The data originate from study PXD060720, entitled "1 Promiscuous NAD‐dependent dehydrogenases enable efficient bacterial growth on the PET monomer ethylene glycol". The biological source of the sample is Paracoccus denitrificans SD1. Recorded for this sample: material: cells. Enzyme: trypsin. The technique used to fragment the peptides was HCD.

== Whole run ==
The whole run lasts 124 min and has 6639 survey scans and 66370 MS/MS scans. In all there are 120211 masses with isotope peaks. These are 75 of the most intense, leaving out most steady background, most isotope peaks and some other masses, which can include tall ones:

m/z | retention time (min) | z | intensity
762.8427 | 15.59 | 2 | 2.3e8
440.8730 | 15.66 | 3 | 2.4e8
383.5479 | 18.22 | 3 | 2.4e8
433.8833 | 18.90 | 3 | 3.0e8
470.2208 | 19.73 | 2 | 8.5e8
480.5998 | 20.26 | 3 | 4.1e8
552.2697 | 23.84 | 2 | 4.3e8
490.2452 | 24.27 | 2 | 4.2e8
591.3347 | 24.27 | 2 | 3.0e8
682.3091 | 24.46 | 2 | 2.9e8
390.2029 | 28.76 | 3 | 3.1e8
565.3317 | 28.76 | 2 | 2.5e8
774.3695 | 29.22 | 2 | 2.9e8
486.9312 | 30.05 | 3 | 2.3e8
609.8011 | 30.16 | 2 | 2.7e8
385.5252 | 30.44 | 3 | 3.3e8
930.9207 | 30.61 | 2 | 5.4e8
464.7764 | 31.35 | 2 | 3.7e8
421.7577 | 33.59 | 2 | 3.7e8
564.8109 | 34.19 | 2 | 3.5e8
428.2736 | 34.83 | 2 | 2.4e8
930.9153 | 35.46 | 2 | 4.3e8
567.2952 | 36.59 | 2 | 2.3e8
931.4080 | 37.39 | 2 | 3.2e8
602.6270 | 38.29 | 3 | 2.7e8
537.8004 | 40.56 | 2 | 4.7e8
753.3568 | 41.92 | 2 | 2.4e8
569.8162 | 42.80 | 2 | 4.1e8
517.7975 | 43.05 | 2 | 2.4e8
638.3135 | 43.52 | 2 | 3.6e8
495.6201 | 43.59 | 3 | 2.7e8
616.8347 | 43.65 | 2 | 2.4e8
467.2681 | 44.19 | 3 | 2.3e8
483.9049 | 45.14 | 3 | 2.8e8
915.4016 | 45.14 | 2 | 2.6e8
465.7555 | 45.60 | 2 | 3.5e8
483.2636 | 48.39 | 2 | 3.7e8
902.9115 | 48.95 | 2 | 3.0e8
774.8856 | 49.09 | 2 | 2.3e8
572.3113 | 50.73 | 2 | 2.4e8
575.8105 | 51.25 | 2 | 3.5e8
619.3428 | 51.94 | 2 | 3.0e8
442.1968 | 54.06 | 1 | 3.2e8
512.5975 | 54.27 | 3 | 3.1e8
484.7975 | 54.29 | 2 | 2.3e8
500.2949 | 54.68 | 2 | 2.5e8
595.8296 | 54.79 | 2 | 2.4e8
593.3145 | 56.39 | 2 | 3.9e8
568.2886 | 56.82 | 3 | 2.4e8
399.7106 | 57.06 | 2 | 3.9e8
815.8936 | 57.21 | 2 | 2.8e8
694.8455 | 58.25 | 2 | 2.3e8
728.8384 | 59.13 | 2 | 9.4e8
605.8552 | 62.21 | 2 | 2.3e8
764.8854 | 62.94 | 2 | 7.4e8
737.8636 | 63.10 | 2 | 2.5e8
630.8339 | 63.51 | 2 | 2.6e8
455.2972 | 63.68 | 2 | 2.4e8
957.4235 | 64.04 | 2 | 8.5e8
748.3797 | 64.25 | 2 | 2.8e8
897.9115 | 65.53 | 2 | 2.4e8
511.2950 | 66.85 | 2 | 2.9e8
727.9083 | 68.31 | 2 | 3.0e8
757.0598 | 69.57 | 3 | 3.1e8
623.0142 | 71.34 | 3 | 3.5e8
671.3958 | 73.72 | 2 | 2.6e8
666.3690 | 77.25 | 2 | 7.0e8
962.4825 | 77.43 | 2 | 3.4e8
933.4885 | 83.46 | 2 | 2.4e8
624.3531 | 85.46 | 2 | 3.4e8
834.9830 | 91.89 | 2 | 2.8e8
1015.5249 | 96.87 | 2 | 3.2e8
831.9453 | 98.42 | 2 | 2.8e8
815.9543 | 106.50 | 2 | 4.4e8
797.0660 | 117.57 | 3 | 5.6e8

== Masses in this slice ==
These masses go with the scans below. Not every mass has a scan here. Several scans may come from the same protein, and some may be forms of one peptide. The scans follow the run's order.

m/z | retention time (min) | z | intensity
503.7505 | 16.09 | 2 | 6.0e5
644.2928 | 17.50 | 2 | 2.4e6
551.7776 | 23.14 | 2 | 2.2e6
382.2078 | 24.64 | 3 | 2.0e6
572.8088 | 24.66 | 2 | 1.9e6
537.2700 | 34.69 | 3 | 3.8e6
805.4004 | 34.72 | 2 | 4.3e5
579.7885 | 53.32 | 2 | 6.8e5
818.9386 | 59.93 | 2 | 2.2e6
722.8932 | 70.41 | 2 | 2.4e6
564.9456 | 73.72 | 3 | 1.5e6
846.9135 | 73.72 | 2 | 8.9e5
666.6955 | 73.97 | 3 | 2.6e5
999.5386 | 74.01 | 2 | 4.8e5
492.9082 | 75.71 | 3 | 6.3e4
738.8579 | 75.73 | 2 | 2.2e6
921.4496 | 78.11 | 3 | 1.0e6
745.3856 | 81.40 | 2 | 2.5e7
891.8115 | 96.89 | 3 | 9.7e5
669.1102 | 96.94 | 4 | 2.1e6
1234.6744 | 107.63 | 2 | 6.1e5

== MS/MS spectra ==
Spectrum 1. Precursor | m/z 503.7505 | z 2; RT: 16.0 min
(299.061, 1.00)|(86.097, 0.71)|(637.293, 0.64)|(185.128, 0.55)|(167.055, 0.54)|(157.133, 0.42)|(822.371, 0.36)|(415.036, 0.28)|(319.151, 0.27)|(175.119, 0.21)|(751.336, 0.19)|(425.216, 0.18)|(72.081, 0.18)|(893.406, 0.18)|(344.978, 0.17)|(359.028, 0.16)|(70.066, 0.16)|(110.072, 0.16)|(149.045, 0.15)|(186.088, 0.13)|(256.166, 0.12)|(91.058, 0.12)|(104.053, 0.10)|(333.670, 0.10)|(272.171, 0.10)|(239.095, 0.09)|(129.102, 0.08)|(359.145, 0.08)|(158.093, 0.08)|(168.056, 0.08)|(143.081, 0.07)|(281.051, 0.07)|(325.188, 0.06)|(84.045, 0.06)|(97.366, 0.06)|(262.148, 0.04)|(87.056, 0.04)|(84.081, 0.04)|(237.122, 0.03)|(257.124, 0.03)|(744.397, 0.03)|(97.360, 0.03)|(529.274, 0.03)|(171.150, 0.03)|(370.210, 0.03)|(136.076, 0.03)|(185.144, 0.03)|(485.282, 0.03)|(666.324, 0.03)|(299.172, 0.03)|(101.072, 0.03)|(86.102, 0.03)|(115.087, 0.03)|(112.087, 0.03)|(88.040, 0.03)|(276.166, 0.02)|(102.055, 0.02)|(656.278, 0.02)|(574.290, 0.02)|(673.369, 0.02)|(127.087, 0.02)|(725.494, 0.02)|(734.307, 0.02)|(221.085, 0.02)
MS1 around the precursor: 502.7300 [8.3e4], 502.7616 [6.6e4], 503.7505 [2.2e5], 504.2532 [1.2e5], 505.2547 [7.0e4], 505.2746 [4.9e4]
Fragment ions: 175.119 = y1, 262.148 = y2, 425.216 = y3, 637.293 = y5, 319.151 = y5²⁺, 751.336 = y6, 822.371 = y7, 893.406 = y8, 185.128 = b2, 256.166 = b3, 370.210 = b4, 158.093 = y1-NH3, 734.307 = y6-NH3, 157.133 = a2, 115.087 = int(AA-CO), 143.081 = int(AA), 186.088 = int(AN), 257.124 = int(AAN), 70.066 = immonium P, 86.097 = immonium L/I, 87.056 = immonium N, 88.040 = immonium D, 112.087 = immonium R-NH3, 136.076 = immonium Y
Putative IDs:
#1 LAANPDYSR	99%

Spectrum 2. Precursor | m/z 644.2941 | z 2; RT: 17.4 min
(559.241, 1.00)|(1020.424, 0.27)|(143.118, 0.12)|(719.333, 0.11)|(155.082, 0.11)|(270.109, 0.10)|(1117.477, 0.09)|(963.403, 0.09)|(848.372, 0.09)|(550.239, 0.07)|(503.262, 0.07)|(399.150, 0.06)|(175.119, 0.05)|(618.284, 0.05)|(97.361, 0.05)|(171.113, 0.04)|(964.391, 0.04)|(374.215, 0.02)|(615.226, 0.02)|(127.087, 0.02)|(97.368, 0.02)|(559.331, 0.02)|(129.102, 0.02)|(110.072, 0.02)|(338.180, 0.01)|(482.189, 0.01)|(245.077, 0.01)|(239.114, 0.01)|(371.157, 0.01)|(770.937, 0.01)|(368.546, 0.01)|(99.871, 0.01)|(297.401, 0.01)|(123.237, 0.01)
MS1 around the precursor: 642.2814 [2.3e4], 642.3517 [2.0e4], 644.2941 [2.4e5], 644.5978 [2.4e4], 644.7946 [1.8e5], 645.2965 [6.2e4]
Fragment ions: 175.119 = y1, 374.215 = y3, 503.262 = y4, 618.284 = y5, 719.333 = y6, 848.372 = y7, 963.403 = y8, 1020.424 = y9, 1117.477 = y10, 559.241 = y10²⁺, 171.113 = b2, 550.239 = y10-H2O²⁺, 143.118 = a2, 127.087 = int(PG-CO), 155.082 = int(PG), 245.077 = int(DE), 270.109 = int(PGD), 399.150 = int(PGDE), 615.226 = int(PGDETD)
Putative IDs:
#1 GLPGDETDEQAR	99%

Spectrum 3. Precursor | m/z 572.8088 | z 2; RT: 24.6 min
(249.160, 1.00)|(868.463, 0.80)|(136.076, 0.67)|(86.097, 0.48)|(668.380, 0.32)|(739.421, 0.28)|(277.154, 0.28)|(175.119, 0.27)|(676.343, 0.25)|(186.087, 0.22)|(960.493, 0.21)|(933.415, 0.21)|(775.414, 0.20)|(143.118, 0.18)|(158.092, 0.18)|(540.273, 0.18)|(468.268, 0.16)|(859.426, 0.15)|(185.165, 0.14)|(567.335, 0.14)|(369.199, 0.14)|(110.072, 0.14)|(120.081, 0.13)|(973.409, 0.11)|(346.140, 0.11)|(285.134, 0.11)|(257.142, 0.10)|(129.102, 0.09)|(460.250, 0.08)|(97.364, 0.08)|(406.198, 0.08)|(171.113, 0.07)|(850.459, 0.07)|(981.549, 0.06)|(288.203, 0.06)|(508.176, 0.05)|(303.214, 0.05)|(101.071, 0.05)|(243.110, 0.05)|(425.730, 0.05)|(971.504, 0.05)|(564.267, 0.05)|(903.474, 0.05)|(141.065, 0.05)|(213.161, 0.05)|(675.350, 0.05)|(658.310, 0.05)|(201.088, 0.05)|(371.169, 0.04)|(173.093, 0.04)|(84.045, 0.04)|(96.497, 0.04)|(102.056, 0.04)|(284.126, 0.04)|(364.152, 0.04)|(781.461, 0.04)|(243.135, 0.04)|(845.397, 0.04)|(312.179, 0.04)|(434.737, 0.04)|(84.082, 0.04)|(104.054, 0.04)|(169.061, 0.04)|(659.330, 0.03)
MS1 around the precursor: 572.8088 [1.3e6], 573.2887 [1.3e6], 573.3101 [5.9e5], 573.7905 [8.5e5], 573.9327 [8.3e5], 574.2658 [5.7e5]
Fragment ions: 175.119 = y1, 312.179 = y2, 369.199 = y3, 468.268 = y4, 567.335 = y5, 668.380 = y6, 739.421 = y7, 868.463 = y8, 434.737 = y8²⁺, 981.549 = y9, 277.154 = b2, 406.198 = b3, 158.092 = y1-NH3, 850.459 = y8-H2O, 425.730 = y8-H2O²⁺, 249.160 = a2, 173.093 = int(AT), 201.088 = int(EA), 243.135 = int(IE), 84.045 = immonium E-H2O, 86.097 = immonium L/I, 102.056 = immonium E, 110.072 = immonium H, 136.076 = immonium Y
Putative IDs:
#1 YIEATVVGHR	99%

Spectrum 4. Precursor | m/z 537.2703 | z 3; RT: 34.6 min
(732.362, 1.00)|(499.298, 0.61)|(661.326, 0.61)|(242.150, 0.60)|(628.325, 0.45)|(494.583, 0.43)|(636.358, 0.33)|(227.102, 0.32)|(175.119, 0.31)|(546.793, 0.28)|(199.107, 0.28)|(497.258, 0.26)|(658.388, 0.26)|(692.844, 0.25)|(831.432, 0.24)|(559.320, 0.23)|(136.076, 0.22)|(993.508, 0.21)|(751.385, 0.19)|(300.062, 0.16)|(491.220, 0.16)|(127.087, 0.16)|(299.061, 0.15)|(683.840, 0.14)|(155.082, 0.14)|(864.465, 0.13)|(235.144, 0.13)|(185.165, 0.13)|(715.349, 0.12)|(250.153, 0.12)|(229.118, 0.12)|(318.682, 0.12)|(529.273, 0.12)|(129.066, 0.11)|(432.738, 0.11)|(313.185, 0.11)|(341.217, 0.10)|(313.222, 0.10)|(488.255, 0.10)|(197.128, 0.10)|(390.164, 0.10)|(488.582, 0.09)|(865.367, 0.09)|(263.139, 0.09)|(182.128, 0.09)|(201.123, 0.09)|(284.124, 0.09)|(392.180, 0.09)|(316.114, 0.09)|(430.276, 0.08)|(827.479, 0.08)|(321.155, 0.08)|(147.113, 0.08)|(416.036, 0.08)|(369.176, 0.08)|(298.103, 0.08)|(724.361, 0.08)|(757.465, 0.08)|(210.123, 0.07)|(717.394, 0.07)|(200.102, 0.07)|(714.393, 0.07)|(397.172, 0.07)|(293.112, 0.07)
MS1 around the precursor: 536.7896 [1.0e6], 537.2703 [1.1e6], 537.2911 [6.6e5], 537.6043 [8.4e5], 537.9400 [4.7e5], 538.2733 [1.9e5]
Fragment ions: 175.119 = y1, 499.298 = y4, 250.153 = y4²⁺, 636.358 = y5, 318.682 = y5²⁺, 751.385 = y6, 864.465 = y7, 432.738 = y7²⁺, 993.508 = y8, 497.258 = y8²⁺, 546.793 = y9²⁺, 628.325 = y10²⁺, 692.844 = y11²⁺, 494.583 = y12³⁺, 129.066 = b2, 488.255 = y8-H2O²⁺, 683.840 = y11-H2O²⁺, 732.362 = y12-H2O²⁺, 127.087 = int(GP-CO), 155.082 = int(GP), 197.128 = int(PV), 199.107 = int(PE-CO), 201.123 = int(VE-CO), 227.102 = int(PE), 229.118 = int(VE), 235.144 = int(YV-CO), 263.139 = int(YV), 284.124 = int(GPE), 293.112 = int(EY), 390.164 = int(PEY), 392.180 = int(EYV), 136.076 = immonium Y
Putative IDs:
#1 AGPEYVEIDHPVQR	99%

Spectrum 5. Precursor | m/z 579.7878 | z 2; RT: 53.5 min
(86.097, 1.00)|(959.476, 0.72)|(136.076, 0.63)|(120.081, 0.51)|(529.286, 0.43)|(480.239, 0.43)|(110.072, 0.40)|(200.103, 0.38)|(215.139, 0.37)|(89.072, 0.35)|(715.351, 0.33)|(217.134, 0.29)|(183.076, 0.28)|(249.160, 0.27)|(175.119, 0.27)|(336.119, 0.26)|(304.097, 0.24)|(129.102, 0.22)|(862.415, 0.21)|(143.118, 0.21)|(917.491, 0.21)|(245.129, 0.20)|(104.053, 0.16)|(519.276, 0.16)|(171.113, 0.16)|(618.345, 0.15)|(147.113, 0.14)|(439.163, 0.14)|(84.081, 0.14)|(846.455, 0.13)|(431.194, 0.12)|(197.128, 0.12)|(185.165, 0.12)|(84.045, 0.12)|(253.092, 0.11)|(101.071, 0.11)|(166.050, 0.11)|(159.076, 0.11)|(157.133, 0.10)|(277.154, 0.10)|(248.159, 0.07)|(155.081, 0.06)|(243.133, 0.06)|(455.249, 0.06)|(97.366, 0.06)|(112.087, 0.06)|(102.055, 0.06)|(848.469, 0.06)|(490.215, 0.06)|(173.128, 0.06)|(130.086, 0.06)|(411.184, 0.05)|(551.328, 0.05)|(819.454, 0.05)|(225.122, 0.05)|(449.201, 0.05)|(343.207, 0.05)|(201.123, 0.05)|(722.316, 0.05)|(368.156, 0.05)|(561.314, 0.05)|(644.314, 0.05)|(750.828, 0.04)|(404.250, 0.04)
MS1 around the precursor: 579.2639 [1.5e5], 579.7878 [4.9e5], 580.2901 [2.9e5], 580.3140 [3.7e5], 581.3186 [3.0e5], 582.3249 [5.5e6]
Fragment ions: 175.119 = y1, 343.207 = y3, 529.286 = y4, 644.314 = y5, 715.351 = y6, 862.415 = y7, 959.476 = y8, 480.239 = y8²⁺, 200.103 = b2, 183.076 = b2-NH3, 431.194 = int(PFAD), 84.045 = immonium Q-NH3, 101.071 = immonium Q, 112.087 = immonium R-NH3, 120.081 = immonium F
Putative IDs:
#1 AQPFADWPAR	99%
Further peaks fit a co-eluting peptide: EIADLVDGVTK [z=2] - 147.113 = y1, 243.133 = b2, 248.159 = y2, 404.250 = y4, 519.276 = y5, 618.345 = y6, 846.455 = y8, 917.491 = y9

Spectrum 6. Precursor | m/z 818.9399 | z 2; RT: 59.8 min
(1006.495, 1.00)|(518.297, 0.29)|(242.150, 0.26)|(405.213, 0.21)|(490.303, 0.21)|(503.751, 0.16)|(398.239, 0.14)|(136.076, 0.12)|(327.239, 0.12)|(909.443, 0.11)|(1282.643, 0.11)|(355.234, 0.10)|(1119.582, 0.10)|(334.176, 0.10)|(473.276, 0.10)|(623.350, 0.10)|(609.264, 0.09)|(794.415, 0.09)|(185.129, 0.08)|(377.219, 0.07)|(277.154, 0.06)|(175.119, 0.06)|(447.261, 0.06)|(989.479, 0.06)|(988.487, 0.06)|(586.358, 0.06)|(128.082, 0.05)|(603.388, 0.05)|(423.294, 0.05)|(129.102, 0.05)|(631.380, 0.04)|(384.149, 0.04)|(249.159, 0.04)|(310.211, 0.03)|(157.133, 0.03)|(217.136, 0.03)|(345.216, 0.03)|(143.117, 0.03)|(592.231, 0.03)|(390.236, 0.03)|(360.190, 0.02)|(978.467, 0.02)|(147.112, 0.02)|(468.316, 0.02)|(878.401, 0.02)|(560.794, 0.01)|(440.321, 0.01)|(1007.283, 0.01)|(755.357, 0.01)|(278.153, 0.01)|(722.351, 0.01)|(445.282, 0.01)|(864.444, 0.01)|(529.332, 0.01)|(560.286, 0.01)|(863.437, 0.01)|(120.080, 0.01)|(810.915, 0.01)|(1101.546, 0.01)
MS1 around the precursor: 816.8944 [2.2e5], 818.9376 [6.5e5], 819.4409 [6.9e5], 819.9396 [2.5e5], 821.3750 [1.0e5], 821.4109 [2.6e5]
Fragment ions: 147.112 = y1, 398.239 = y4, 623.350 = y6, 794.415 = y8, 909.443 = y9, 1006.495 = y10, 503.751 = y10²⁺, 1119.582 = y11, 1282.643 = y12, 185.129 = b2, 242.150 = b3, 355.234 = b4, 518.297 = b5, 631.380 = b6, 129.102 = y1-H2O, 157.133 = a2, 327.239 = a4, 490.303 = a5, 603.388 = a6, 249.159 = int(LY-CO), 277.154 = int(LY), 334.176 = int(GLY), 384.149 = int(PN(+0.98)GN), 390.236 = int(LYL), 405.213 = int(AGLY), 447.261 = int(GLYL), 609.264 = int(PN(+0.98)GNPQ), 136.076 = immonium Y
Putative IDs:
#1 IAGLYLPN(+0.98)GNPQPGPK	98%

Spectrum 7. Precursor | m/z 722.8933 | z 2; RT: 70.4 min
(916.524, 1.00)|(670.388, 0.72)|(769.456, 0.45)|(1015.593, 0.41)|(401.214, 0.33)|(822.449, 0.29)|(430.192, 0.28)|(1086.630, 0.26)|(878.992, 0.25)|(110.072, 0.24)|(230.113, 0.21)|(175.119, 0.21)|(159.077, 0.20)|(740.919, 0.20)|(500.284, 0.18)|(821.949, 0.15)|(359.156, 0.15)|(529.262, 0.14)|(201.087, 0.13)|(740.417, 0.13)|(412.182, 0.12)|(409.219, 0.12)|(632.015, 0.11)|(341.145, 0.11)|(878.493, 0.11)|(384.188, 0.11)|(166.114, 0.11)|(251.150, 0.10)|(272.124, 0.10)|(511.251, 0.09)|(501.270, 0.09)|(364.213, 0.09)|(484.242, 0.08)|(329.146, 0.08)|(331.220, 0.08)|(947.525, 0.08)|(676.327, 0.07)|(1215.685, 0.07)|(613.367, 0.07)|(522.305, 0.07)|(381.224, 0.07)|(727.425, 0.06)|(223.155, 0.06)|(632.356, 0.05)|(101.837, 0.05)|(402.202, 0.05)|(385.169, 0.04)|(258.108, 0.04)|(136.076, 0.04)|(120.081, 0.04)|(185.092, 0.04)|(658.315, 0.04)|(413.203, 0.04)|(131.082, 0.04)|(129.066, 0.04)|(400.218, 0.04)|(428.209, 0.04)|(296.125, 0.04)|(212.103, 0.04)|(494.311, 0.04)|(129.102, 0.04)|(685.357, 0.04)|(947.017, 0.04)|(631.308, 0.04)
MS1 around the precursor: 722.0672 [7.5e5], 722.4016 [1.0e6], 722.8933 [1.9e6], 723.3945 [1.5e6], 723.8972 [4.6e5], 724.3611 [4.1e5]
Fragment ions: 175.119 = y1, 401.214 = y3, 500.284 = y4, 613.367 = y5, 670.388 = y6, 769.456 = y7, 916.524 = y8, 1015.593 = y9, 1086.630 = y10, 159.077 = b2, 230.113 = b3, 359.156 = b4, 430.192 = b5, 529.262 = b6, 676.327 = b7, 384.188 = y3-NH3, 212.103 = b3-H2O, 341.145 = b4-H2O, 412.182 = b5-H2O, 511.251 = b6-H2O, 658.315 = b7-H2O, 131.082 = a2, 501.270 = a6, 129.066 = int(GA), 201.087 = int(AE), 258.108 = int(GAE), 272.124 = int(AEA), 329.146 = int(GAEA), 120.081 = immonium F
Putative IDs:
#1 TGAEAVFVGIVPER	99%

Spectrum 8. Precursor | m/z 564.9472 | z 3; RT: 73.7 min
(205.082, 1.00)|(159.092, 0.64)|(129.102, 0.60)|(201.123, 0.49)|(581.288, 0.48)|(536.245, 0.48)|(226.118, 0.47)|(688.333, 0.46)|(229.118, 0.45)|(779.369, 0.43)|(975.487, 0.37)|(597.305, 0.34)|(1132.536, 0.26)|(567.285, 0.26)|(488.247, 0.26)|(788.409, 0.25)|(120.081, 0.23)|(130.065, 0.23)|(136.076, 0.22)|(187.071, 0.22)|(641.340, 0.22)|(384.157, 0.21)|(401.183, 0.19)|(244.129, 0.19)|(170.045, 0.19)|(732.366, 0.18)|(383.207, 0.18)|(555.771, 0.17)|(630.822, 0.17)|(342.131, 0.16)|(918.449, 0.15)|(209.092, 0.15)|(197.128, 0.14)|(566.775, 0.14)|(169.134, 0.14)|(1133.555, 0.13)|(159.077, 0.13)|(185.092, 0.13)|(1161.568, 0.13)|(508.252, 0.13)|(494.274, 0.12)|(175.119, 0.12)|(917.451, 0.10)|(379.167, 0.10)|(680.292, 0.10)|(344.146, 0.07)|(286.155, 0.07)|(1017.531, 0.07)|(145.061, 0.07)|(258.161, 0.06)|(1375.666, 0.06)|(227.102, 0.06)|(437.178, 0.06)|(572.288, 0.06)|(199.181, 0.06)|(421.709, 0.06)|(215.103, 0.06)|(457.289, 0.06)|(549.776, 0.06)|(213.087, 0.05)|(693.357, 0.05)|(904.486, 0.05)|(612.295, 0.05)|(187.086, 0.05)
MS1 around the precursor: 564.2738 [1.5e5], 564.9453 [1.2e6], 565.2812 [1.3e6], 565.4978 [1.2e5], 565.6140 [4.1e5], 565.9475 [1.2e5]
Fragment ions: 205.082 = y2, 244.129 = b2, 680.292 = b6, 779.369 = b7, 975.487 = b9, 488.247 = b9²⁺, 1161.568 = b10, 581.288 = b10²⁺, 630.822 = b11²⁺, 1375.666 = b12, 688.333 = b12²⁺, 187.071 = y2-H2O, 226.118 = b2-H2O, 227.102 = b2-NH3, 572.288 = b10-H2O²⁺, 344.146 = int(DLD), 383.207 = int(PVW), 401.183 = int(WVD), 437.178 = int(PSDH), 536.245 = int(PSDHV), 597.305 = int(PVWVD), 159.092 = immonium W
Putative IDs:
#1 DKPSDHVPVWVDLDA	99%
Further peaks fit a co-eluting peptide: DPEFFAFTR [z=2] - 175.119 = y1, 213.087 = b2, 342.131 = b3, 494.274 = y4, 641.340 = y5, 788.409 = y6, 917.451 = y7

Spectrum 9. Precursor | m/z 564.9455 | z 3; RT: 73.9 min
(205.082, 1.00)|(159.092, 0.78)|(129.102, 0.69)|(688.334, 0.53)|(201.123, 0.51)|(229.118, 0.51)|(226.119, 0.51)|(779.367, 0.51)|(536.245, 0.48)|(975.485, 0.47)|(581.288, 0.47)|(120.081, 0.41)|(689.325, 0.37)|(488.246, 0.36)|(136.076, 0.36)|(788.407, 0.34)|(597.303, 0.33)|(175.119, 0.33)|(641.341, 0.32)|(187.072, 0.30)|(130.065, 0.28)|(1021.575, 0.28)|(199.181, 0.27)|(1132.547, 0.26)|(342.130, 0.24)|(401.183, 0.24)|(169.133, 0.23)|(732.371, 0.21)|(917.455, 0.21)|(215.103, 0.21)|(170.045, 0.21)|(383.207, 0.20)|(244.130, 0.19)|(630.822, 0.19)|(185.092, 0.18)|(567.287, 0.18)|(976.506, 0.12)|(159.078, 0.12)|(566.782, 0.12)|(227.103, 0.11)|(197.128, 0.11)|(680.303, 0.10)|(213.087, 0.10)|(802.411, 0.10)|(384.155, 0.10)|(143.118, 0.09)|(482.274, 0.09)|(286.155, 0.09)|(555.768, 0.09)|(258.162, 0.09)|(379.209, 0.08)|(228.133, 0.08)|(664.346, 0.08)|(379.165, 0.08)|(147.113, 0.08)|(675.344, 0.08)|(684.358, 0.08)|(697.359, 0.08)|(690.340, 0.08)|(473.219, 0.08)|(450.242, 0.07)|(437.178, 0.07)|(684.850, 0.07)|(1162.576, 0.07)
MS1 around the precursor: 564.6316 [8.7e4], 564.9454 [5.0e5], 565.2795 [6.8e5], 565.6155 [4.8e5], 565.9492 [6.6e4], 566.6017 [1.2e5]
Same precursor as scan 8 and at about the same time. Shared peaks include that scan's b6, b7, b9, b9²⁺, b10²⁺, b11²⁺, b12²⁺ and y2.
Fragment ions: 205.082 = y2, 244.130 = b2, 680.303 = b6, 779.367 = b7, 975.485 = b9, 488.246 = b9²⁺, 581.288 = b10²⁺, 630.822 = b11²⁺, 688.334 = b12²⁺, 187.072 = y2-H2O, 226.119 = b2-H2O, 227.103 = b2-NH3, 383.207 = int(PVW), 401.183 = int(WVD), 437.178 = int(PSDH), 482.274 = int(VPVW), 536.245 = int(PSDHV), 597.303 = int(PVWVD), 159.092 = immonium W
Putative IDs:
#1 DKPSDHVPVWVDLDA	99%
Further peaks fit a co-eluting peptide: DPEFFAFTR [z=2] - 175.119 = y1, 213.087 = b2, 342.130 = b3, 641.341 = y5, 788.407 = y6, 917.455 = y7

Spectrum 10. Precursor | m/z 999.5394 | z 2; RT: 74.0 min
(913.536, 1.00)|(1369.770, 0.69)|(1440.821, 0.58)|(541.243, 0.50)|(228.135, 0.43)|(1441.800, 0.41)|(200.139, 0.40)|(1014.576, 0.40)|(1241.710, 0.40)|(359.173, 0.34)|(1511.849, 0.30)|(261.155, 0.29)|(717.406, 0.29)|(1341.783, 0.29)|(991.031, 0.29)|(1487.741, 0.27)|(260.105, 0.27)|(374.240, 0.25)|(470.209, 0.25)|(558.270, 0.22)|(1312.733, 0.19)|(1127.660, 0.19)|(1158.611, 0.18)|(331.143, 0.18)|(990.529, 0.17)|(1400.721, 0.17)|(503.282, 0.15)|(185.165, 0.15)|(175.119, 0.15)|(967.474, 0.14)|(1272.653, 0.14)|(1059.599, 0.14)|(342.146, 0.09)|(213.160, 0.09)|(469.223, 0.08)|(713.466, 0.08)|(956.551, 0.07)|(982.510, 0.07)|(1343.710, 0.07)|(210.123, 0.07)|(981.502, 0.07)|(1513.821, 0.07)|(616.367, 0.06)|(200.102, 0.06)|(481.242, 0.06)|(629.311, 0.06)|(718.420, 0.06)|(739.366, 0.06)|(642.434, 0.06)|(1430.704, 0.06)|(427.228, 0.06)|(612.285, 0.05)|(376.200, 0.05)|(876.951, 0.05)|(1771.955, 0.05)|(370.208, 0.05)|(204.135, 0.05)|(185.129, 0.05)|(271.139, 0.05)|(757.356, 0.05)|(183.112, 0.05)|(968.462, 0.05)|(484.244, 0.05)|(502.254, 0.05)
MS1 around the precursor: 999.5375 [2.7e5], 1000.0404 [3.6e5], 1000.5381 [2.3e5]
Fragment ions: 204.135 = y2, 261.155 = y3, 374.240 = y4, 503.282 = y5, 616.367 = y6, 717.406 = y7, 913.536 = y9, 1014.576 = y10, 1127.660 = y11, 1241.710 = y12, 1312.733 = y13, 1369.770 = y14, 1440.821 = y15, 1511.849 = y16, 228.135 = b2, 359.173 = b3, 558.270 = b5, 629.311 = b6, 757.356 = b8, 210.123 = b2-H2O, 342.146 = b3-NH3, 469.223 = b4-H2O, 470.209 = b4-NH3, 541.243 = b5-NH3, 612.285 = b6-NH3, 739.366 = b8-H2O, 967.474 = b10-NH3, 200.139 = a2, 990.529 = p-H2O²⁺, 991.031 = p-NH3²⁺, 200.102 = int(QA), 260.105 = int(MQ), 271.139 = int(QAA), 331.143 = int(MQA)
Putative IDs:
#1 QVMQAAGANLTPVTLELGGK	99%

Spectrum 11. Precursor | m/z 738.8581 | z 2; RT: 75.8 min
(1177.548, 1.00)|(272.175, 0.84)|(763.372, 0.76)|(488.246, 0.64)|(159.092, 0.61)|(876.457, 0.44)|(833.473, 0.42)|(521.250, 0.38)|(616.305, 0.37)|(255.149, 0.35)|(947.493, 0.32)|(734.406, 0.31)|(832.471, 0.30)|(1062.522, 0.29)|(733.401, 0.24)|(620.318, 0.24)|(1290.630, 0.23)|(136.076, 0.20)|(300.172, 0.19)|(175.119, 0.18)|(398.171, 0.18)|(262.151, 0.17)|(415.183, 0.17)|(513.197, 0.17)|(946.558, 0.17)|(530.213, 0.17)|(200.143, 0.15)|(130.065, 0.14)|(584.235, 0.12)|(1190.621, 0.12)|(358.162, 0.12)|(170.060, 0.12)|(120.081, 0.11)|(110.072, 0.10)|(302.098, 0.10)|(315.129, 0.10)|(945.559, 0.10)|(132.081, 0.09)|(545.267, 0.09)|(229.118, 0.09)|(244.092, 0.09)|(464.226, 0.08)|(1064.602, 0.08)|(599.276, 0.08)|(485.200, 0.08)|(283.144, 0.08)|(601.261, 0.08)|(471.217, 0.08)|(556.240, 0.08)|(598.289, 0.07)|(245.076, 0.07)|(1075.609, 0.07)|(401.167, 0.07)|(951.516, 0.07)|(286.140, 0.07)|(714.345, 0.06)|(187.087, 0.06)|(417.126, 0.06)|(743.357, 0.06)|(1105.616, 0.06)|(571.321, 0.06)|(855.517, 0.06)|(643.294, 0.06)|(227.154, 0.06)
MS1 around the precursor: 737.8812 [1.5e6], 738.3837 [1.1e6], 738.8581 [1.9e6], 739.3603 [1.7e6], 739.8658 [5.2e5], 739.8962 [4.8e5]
Fragment ions: 175.119 = y1, 262.151 = y2, 488.246 = y4, 616.305 = y5, 763.372 = y6, 876.457 = y7, 947.493 = y8, 1062.522 = y9, 1177.548 = y10, 1290.630 = y11, 300.172 = b2, 601.261 = b5, 714.345 = b6, 471.217 = y4-NH3, 598.289 = y5-H2O, 599.276 = y5-NH3, 272.175 = a2, 229.118 = int(LD), 302.098 = int(DDA), 415.183 = int(LDDA), 120.081 = immonium F, 159.092 = immonium W
Putative IDs:
#1 WLDDALFQPESR	99%
Further peaks fit a co-eluting peptide: GDIDEIVLVGGMTR [z=2] - 286.140 = b3, 401.167 = b4, 464.226 = y4, 521.250 = y5, 620.318 = y6, 643.294 = b6, 733.401 = y7, 832.471 = y8, 945.559 = y9

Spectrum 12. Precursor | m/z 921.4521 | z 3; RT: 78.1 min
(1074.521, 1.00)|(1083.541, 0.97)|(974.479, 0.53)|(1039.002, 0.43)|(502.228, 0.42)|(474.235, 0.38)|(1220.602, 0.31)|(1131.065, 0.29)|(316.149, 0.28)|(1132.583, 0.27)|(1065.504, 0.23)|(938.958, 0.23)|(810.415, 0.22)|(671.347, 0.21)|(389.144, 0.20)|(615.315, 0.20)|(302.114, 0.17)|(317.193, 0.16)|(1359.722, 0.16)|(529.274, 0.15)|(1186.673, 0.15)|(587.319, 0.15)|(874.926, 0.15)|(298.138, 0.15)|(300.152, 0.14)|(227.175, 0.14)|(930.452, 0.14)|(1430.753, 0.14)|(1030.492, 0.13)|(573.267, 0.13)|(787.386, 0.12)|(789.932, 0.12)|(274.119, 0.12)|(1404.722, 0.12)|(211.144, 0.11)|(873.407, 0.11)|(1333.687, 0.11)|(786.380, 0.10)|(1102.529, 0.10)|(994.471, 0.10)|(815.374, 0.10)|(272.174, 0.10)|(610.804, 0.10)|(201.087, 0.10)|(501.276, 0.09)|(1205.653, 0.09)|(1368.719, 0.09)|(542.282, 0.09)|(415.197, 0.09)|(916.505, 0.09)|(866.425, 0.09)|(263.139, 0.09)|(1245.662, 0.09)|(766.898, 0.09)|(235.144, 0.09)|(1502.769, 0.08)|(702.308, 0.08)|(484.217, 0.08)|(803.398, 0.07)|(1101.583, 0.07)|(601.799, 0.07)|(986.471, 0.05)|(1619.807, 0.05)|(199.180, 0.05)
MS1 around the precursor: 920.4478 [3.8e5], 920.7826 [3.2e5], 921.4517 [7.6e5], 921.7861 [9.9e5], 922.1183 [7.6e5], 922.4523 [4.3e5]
Fragment ions: 317.193 = y3, 529.274 = y5, 671.347 = y7, 786.380 = y8, 873.407 = y9, 1083.541 = y11, 542.282 = y11²⁺, 1220.602 = y12, 610.804 = y12²⁺, 1333.687 = y13, 1404.722 = y14, 766.898 = y16²⁺, 1619.807 = y17, 810.415 = y17²⁺, 874.926 = y18²⁺, 938.958 = y19²⁺, 974.479 = y20²⁺, 1039.002 = y21²⁺, 1074.521 = y22²⁺, 1131.065 = y23²⁺, 316.149 = b3, 502.228 = b4, 615.315 = b5, 415.197 = y4-NH3, 601.799 = y12-H2O²⁺, 866.425 = y18-NH3²⁺, 930.452 = y19-NH3²⁺, 1030.492 = y21-NH3²⁺, 1065.504 = y22-H2O²⁺, 298.138 = b3-H2O, 484.217 = b4-H2O, 474.235 = a4, 587.319 = a5, 201.087 = int(AE), 211.144 = int(PL), 274.119 = int(DW-CO), 302.114 = int(DW), 389.144 = int(SDW)
Putative IDs:
#1 LSDWIAEAQESGAALHPLSDAAPDAAR	99%

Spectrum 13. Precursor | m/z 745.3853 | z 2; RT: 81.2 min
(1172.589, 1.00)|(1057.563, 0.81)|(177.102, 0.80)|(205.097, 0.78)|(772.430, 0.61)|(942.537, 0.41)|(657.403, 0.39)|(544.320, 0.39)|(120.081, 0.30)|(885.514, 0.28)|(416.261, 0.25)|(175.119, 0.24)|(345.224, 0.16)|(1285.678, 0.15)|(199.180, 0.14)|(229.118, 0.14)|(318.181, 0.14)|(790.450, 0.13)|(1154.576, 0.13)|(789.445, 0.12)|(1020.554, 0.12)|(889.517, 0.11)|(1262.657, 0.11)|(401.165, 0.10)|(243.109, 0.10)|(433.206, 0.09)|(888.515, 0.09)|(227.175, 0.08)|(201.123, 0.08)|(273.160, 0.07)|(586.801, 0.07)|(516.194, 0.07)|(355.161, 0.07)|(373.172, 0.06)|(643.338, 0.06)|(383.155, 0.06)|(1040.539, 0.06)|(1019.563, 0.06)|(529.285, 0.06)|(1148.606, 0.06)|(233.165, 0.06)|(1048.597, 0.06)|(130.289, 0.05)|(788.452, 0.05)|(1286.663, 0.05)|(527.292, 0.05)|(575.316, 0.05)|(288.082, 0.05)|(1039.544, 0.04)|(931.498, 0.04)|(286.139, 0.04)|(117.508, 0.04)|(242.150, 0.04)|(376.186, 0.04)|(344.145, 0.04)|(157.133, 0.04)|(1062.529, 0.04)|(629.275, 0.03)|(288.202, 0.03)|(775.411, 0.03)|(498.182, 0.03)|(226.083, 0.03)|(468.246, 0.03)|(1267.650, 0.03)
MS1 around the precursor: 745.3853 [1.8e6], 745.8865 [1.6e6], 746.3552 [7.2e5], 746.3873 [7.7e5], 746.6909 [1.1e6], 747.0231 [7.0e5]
Fragment ions: none made
Putative IDs: no reliable match

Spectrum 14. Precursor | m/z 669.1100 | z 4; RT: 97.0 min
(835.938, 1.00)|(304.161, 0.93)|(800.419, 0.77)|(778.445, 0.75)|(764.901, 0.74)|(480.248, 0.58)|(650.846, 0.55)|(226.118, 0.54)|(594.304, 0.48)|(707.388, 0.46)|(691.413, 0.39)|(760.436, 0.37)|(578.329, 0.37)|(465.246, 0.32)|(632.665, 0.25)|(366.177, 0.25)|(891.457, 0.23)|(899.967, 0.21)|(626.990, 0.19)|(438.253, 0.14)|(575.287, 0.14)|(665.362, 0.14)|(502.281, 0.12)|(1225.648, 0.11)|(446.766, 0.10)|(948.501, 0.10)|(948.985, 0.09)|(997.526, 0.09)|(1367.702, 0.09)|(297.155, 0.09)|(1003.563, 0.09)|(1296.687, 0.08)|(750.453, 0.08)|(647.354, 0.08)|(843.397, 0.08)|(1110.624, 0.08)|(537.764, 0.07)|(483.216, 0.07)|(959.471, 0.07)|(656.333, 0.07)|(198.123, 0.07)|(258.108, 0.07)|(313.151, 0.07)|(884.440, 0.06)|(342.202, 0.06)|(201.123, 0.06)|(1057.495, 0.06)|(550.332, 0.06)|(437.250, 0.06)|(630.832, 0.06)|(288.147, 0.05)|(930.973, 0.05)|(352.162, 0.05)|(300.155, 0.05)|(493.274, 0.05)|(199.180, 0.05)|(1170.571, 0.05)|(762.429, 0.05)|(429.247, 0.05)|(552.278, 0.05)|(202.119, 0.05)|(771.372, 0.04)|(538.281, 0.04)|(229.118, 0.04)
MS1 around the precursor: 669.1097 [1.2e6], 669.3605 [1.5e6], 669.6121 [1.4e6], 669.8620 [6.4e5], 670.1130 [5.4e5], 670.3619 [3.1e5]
Fragment ions: 304.161 = y2, 575.287 = y4, 288.147 = y4²⁺, 480.248 = y8²⁺, 537.764 = y9²⁺, 594.304 = y10²⁺, 650.846 = y11²⁺, 707.388 = y12²⁺, 764.901 = y13²⁺, 800.419 = y14²⁺, 835.938 = y15²⁺, 899.967 = y16²⁺, 948.501 = y17²⁺, 632.665 = y17³⁺, 229.118 = b2, 366.177 = b3, 465.246 = b4, 578.329 = b5, 691.413 = b6, 778.445 = b7, 438.253 = b8²⁺, 1003.563 = b9, 502.281 = b9²⁺, 630.832 = b12²⁺, 843.397 = y7-NH3, 1057.495 = y9-NH3, 1170.571 = y10-NH3, 891.457 = y16-NH3²⁺, 760.436 = b7-H2O, 429.247 = b8-H2O²⁺, 493.274 = b9-H2O²⁺, 201.123 = a2, 437.250 = a4, 550.332 = a5, 750.453 = a7, 198.123 = int(PQ-CO), 226.118 = int(PQ), 258.108 = int(AAD), 297.155 = int(PQA), 300.155 = int(ADL), 313.151 = int(SPQ), 342.202 = int(DLL), 352.162 = int(DHV), 483.216 = int(PQAAD)
Putative IDs:
#1 IDHVLLSPQAADLLIDVGIDRDER	99%

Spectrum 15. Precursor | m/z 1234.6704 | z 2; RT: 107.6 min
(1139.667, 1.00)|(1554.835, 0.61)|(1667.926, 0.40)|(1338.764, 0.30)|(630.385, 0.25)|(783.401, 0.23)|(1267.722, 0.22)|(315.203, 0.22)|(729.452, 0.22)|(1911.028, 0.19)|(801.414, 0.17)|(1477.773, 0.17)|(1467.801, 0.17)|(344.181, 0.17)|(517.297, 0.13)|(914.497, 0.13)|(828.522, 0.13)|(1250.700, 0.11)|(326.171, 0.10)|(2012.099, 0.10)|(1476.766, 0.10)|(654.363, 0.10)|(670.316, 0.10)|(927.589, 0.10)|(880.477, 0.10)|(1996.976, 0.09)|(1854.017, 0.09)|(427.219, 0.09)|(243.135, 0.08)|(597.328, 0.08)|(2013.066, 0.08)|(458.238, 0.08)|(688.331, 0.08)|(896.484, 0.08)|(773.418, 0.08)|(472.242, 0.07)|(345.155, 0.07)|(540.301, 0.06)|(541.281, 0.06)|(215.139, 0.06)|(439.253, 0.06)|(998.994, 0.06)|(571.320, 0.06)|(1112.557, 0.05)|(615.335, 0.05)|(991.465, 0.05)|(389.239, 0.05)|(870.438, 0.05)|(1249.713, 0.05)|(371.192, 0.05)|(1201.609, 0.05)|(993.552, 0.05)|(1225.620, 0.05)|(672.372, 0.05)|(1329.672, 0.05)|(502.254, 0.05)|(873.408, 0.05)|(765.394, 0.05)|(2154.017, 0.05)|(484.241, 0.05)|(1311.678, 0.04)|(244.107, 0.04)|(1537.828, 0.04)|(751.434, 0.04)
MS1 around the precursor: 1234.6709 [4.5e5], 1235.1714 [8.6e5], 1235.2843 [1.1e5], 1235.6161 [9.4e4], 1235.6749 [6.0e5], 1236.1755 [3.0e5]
Fragment ions: 389.239 = y3, 517.297 = y4, 630.385 = y5, 729.452 = y6, 828.522 = y7, 927.589 = y8, 1139.667 = y10, 1267.722 = y11, 1338.764 = y12, 1467.801 = y13, 1554.835 = y14, 1667.926 = y15, 1854.017 = y16, 1911.028 = y17, 243.135 = b2, 344.181 = b3, 615.335 = b6, 801.414 = b7, 914.497 = b8, 1201.609 = b11, 1329.672 = b12, 1249.713 = y11-H2O, 1250.700 = y11-NH3, 1537.828 = y14-NH3, 326.171 = b3-H2O, 439.253 = b4-H2O, 540.301 = b5-H2O, 597.328 = b6-H2O, 783.401 = b7-H2O, 896.484 = b8-H2O, 1112.557 = b10-H2O, 215.139 = a2, 773.418 = a7, 244.107 = int(GW), 345.155 = int(TGW), 371.192 = int(LQE), 458.238 = int(LTGW)
Putative IDs:
#1 IETLTGWLSEAQPDVVVLQEIK	99%

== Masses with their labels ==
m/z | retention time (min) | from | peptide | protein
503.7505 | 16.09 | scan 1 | LAANPDYSR | Aldehyde dehydrogenase (A1B3I9)
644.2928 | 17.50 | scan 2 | GLPGDETDEQAR | Exodeoxyribonuclease III (A1B0J6)
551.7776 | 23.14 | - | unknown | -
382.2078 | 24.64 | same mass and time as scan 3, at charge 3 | YIEATVVGHR | Exodeoxyribonuclease III (A1B0J6)
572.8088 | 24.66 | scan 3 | YIEATVVGHR | Exodeoxyribonuclease III (A1B0J6)
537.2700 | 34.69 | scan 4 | AGPEYVEIDHPVQR | Asparaginase (A1B4Z6)
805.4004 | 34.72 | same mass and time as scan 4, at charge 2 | AGPEYVEIDHPVQR | Asparaginase (A1B4Z6)
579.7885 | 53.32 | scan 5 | AQPFADWPAR | Aldehyde dehydrogenase (A1B3I9)
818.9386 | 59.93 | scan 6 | IAGLYLPN(+0.98)GNPQPGPK | Exodeoxyribonuclease III (A1B0J6)
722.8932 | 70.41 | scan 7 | TGAEAVFVGIVPER | Asparaginase (A1B4Z6)
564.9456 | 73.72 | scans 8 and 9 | DKPSDHVPVWVDLDA | Exodeoxyribonuclease III (A1B0J6)
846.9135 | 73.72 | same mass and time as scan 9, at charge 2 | DKPSDHVPVWVDLDA | Exodeoxyribonuclease III (A1B0J6)
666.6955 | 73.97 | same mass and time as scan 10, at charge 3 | QVMQAAGANLTPVTLELGGK | Aldehyde dehydrogenase (A1B3I9)
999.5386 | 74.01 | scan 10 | QVMQAAGANLTPVTLELGGK | Aldehyde dehydrogenase (A1B3I9)
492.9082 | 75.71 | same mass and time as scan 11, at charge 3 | WLDDALFQPESR | Exodeoxyribonuclease III (A1B0J6)
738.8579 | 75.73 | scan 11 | WLDDALFQPESR | Exodeoxyribonuclease III (A1B0J6)
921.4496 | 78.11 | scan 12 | LSDWIAEAQESGAALHPLSDAAPDAAR | Aldehyde dehydrogenase (A1B3I9)
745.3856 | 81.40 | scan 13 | unknown | -
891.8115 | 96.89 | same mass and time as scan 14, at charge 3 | IDHVLLSPQAADLLIDVGIDRDER | Exodeoxyribonuclease III (A1B0J6)
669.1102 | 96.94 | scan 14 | IDHVLLSPQAADLLIDVGIDRDER | Exodeoxyribonuclease III (A1B0J6)
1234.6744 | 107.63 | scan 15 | IETLTGWLSEAQPDVVVLQEIK | Exodeoxyribonuclease III (A1B0J6)

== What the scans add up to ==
- Scans 1, 5, 10 and 12: 4 peptides of Aldehyde dehydrogenase (Pden_1991, A1B3I9). These scans cover residues 14-23, 193-212, 273-281 and 291-317 of its 460 residues.
- Scans 2, 3, 6, 8, 9, 11, 14 and 15: 7 peptides of Exodeoxyribonuclease III (Pden_0929, A1B0J6). These scans cover residues 15-36, 79-100, 104-119, 165-176, 221-244 and 247-261 of its 261 residues.
- Scans 4 and 7: 2 peptides of Asparaginase (Pden_2503, A1B4Z6). These scans cover residues 149-162 and 251-264 of its 328 residues.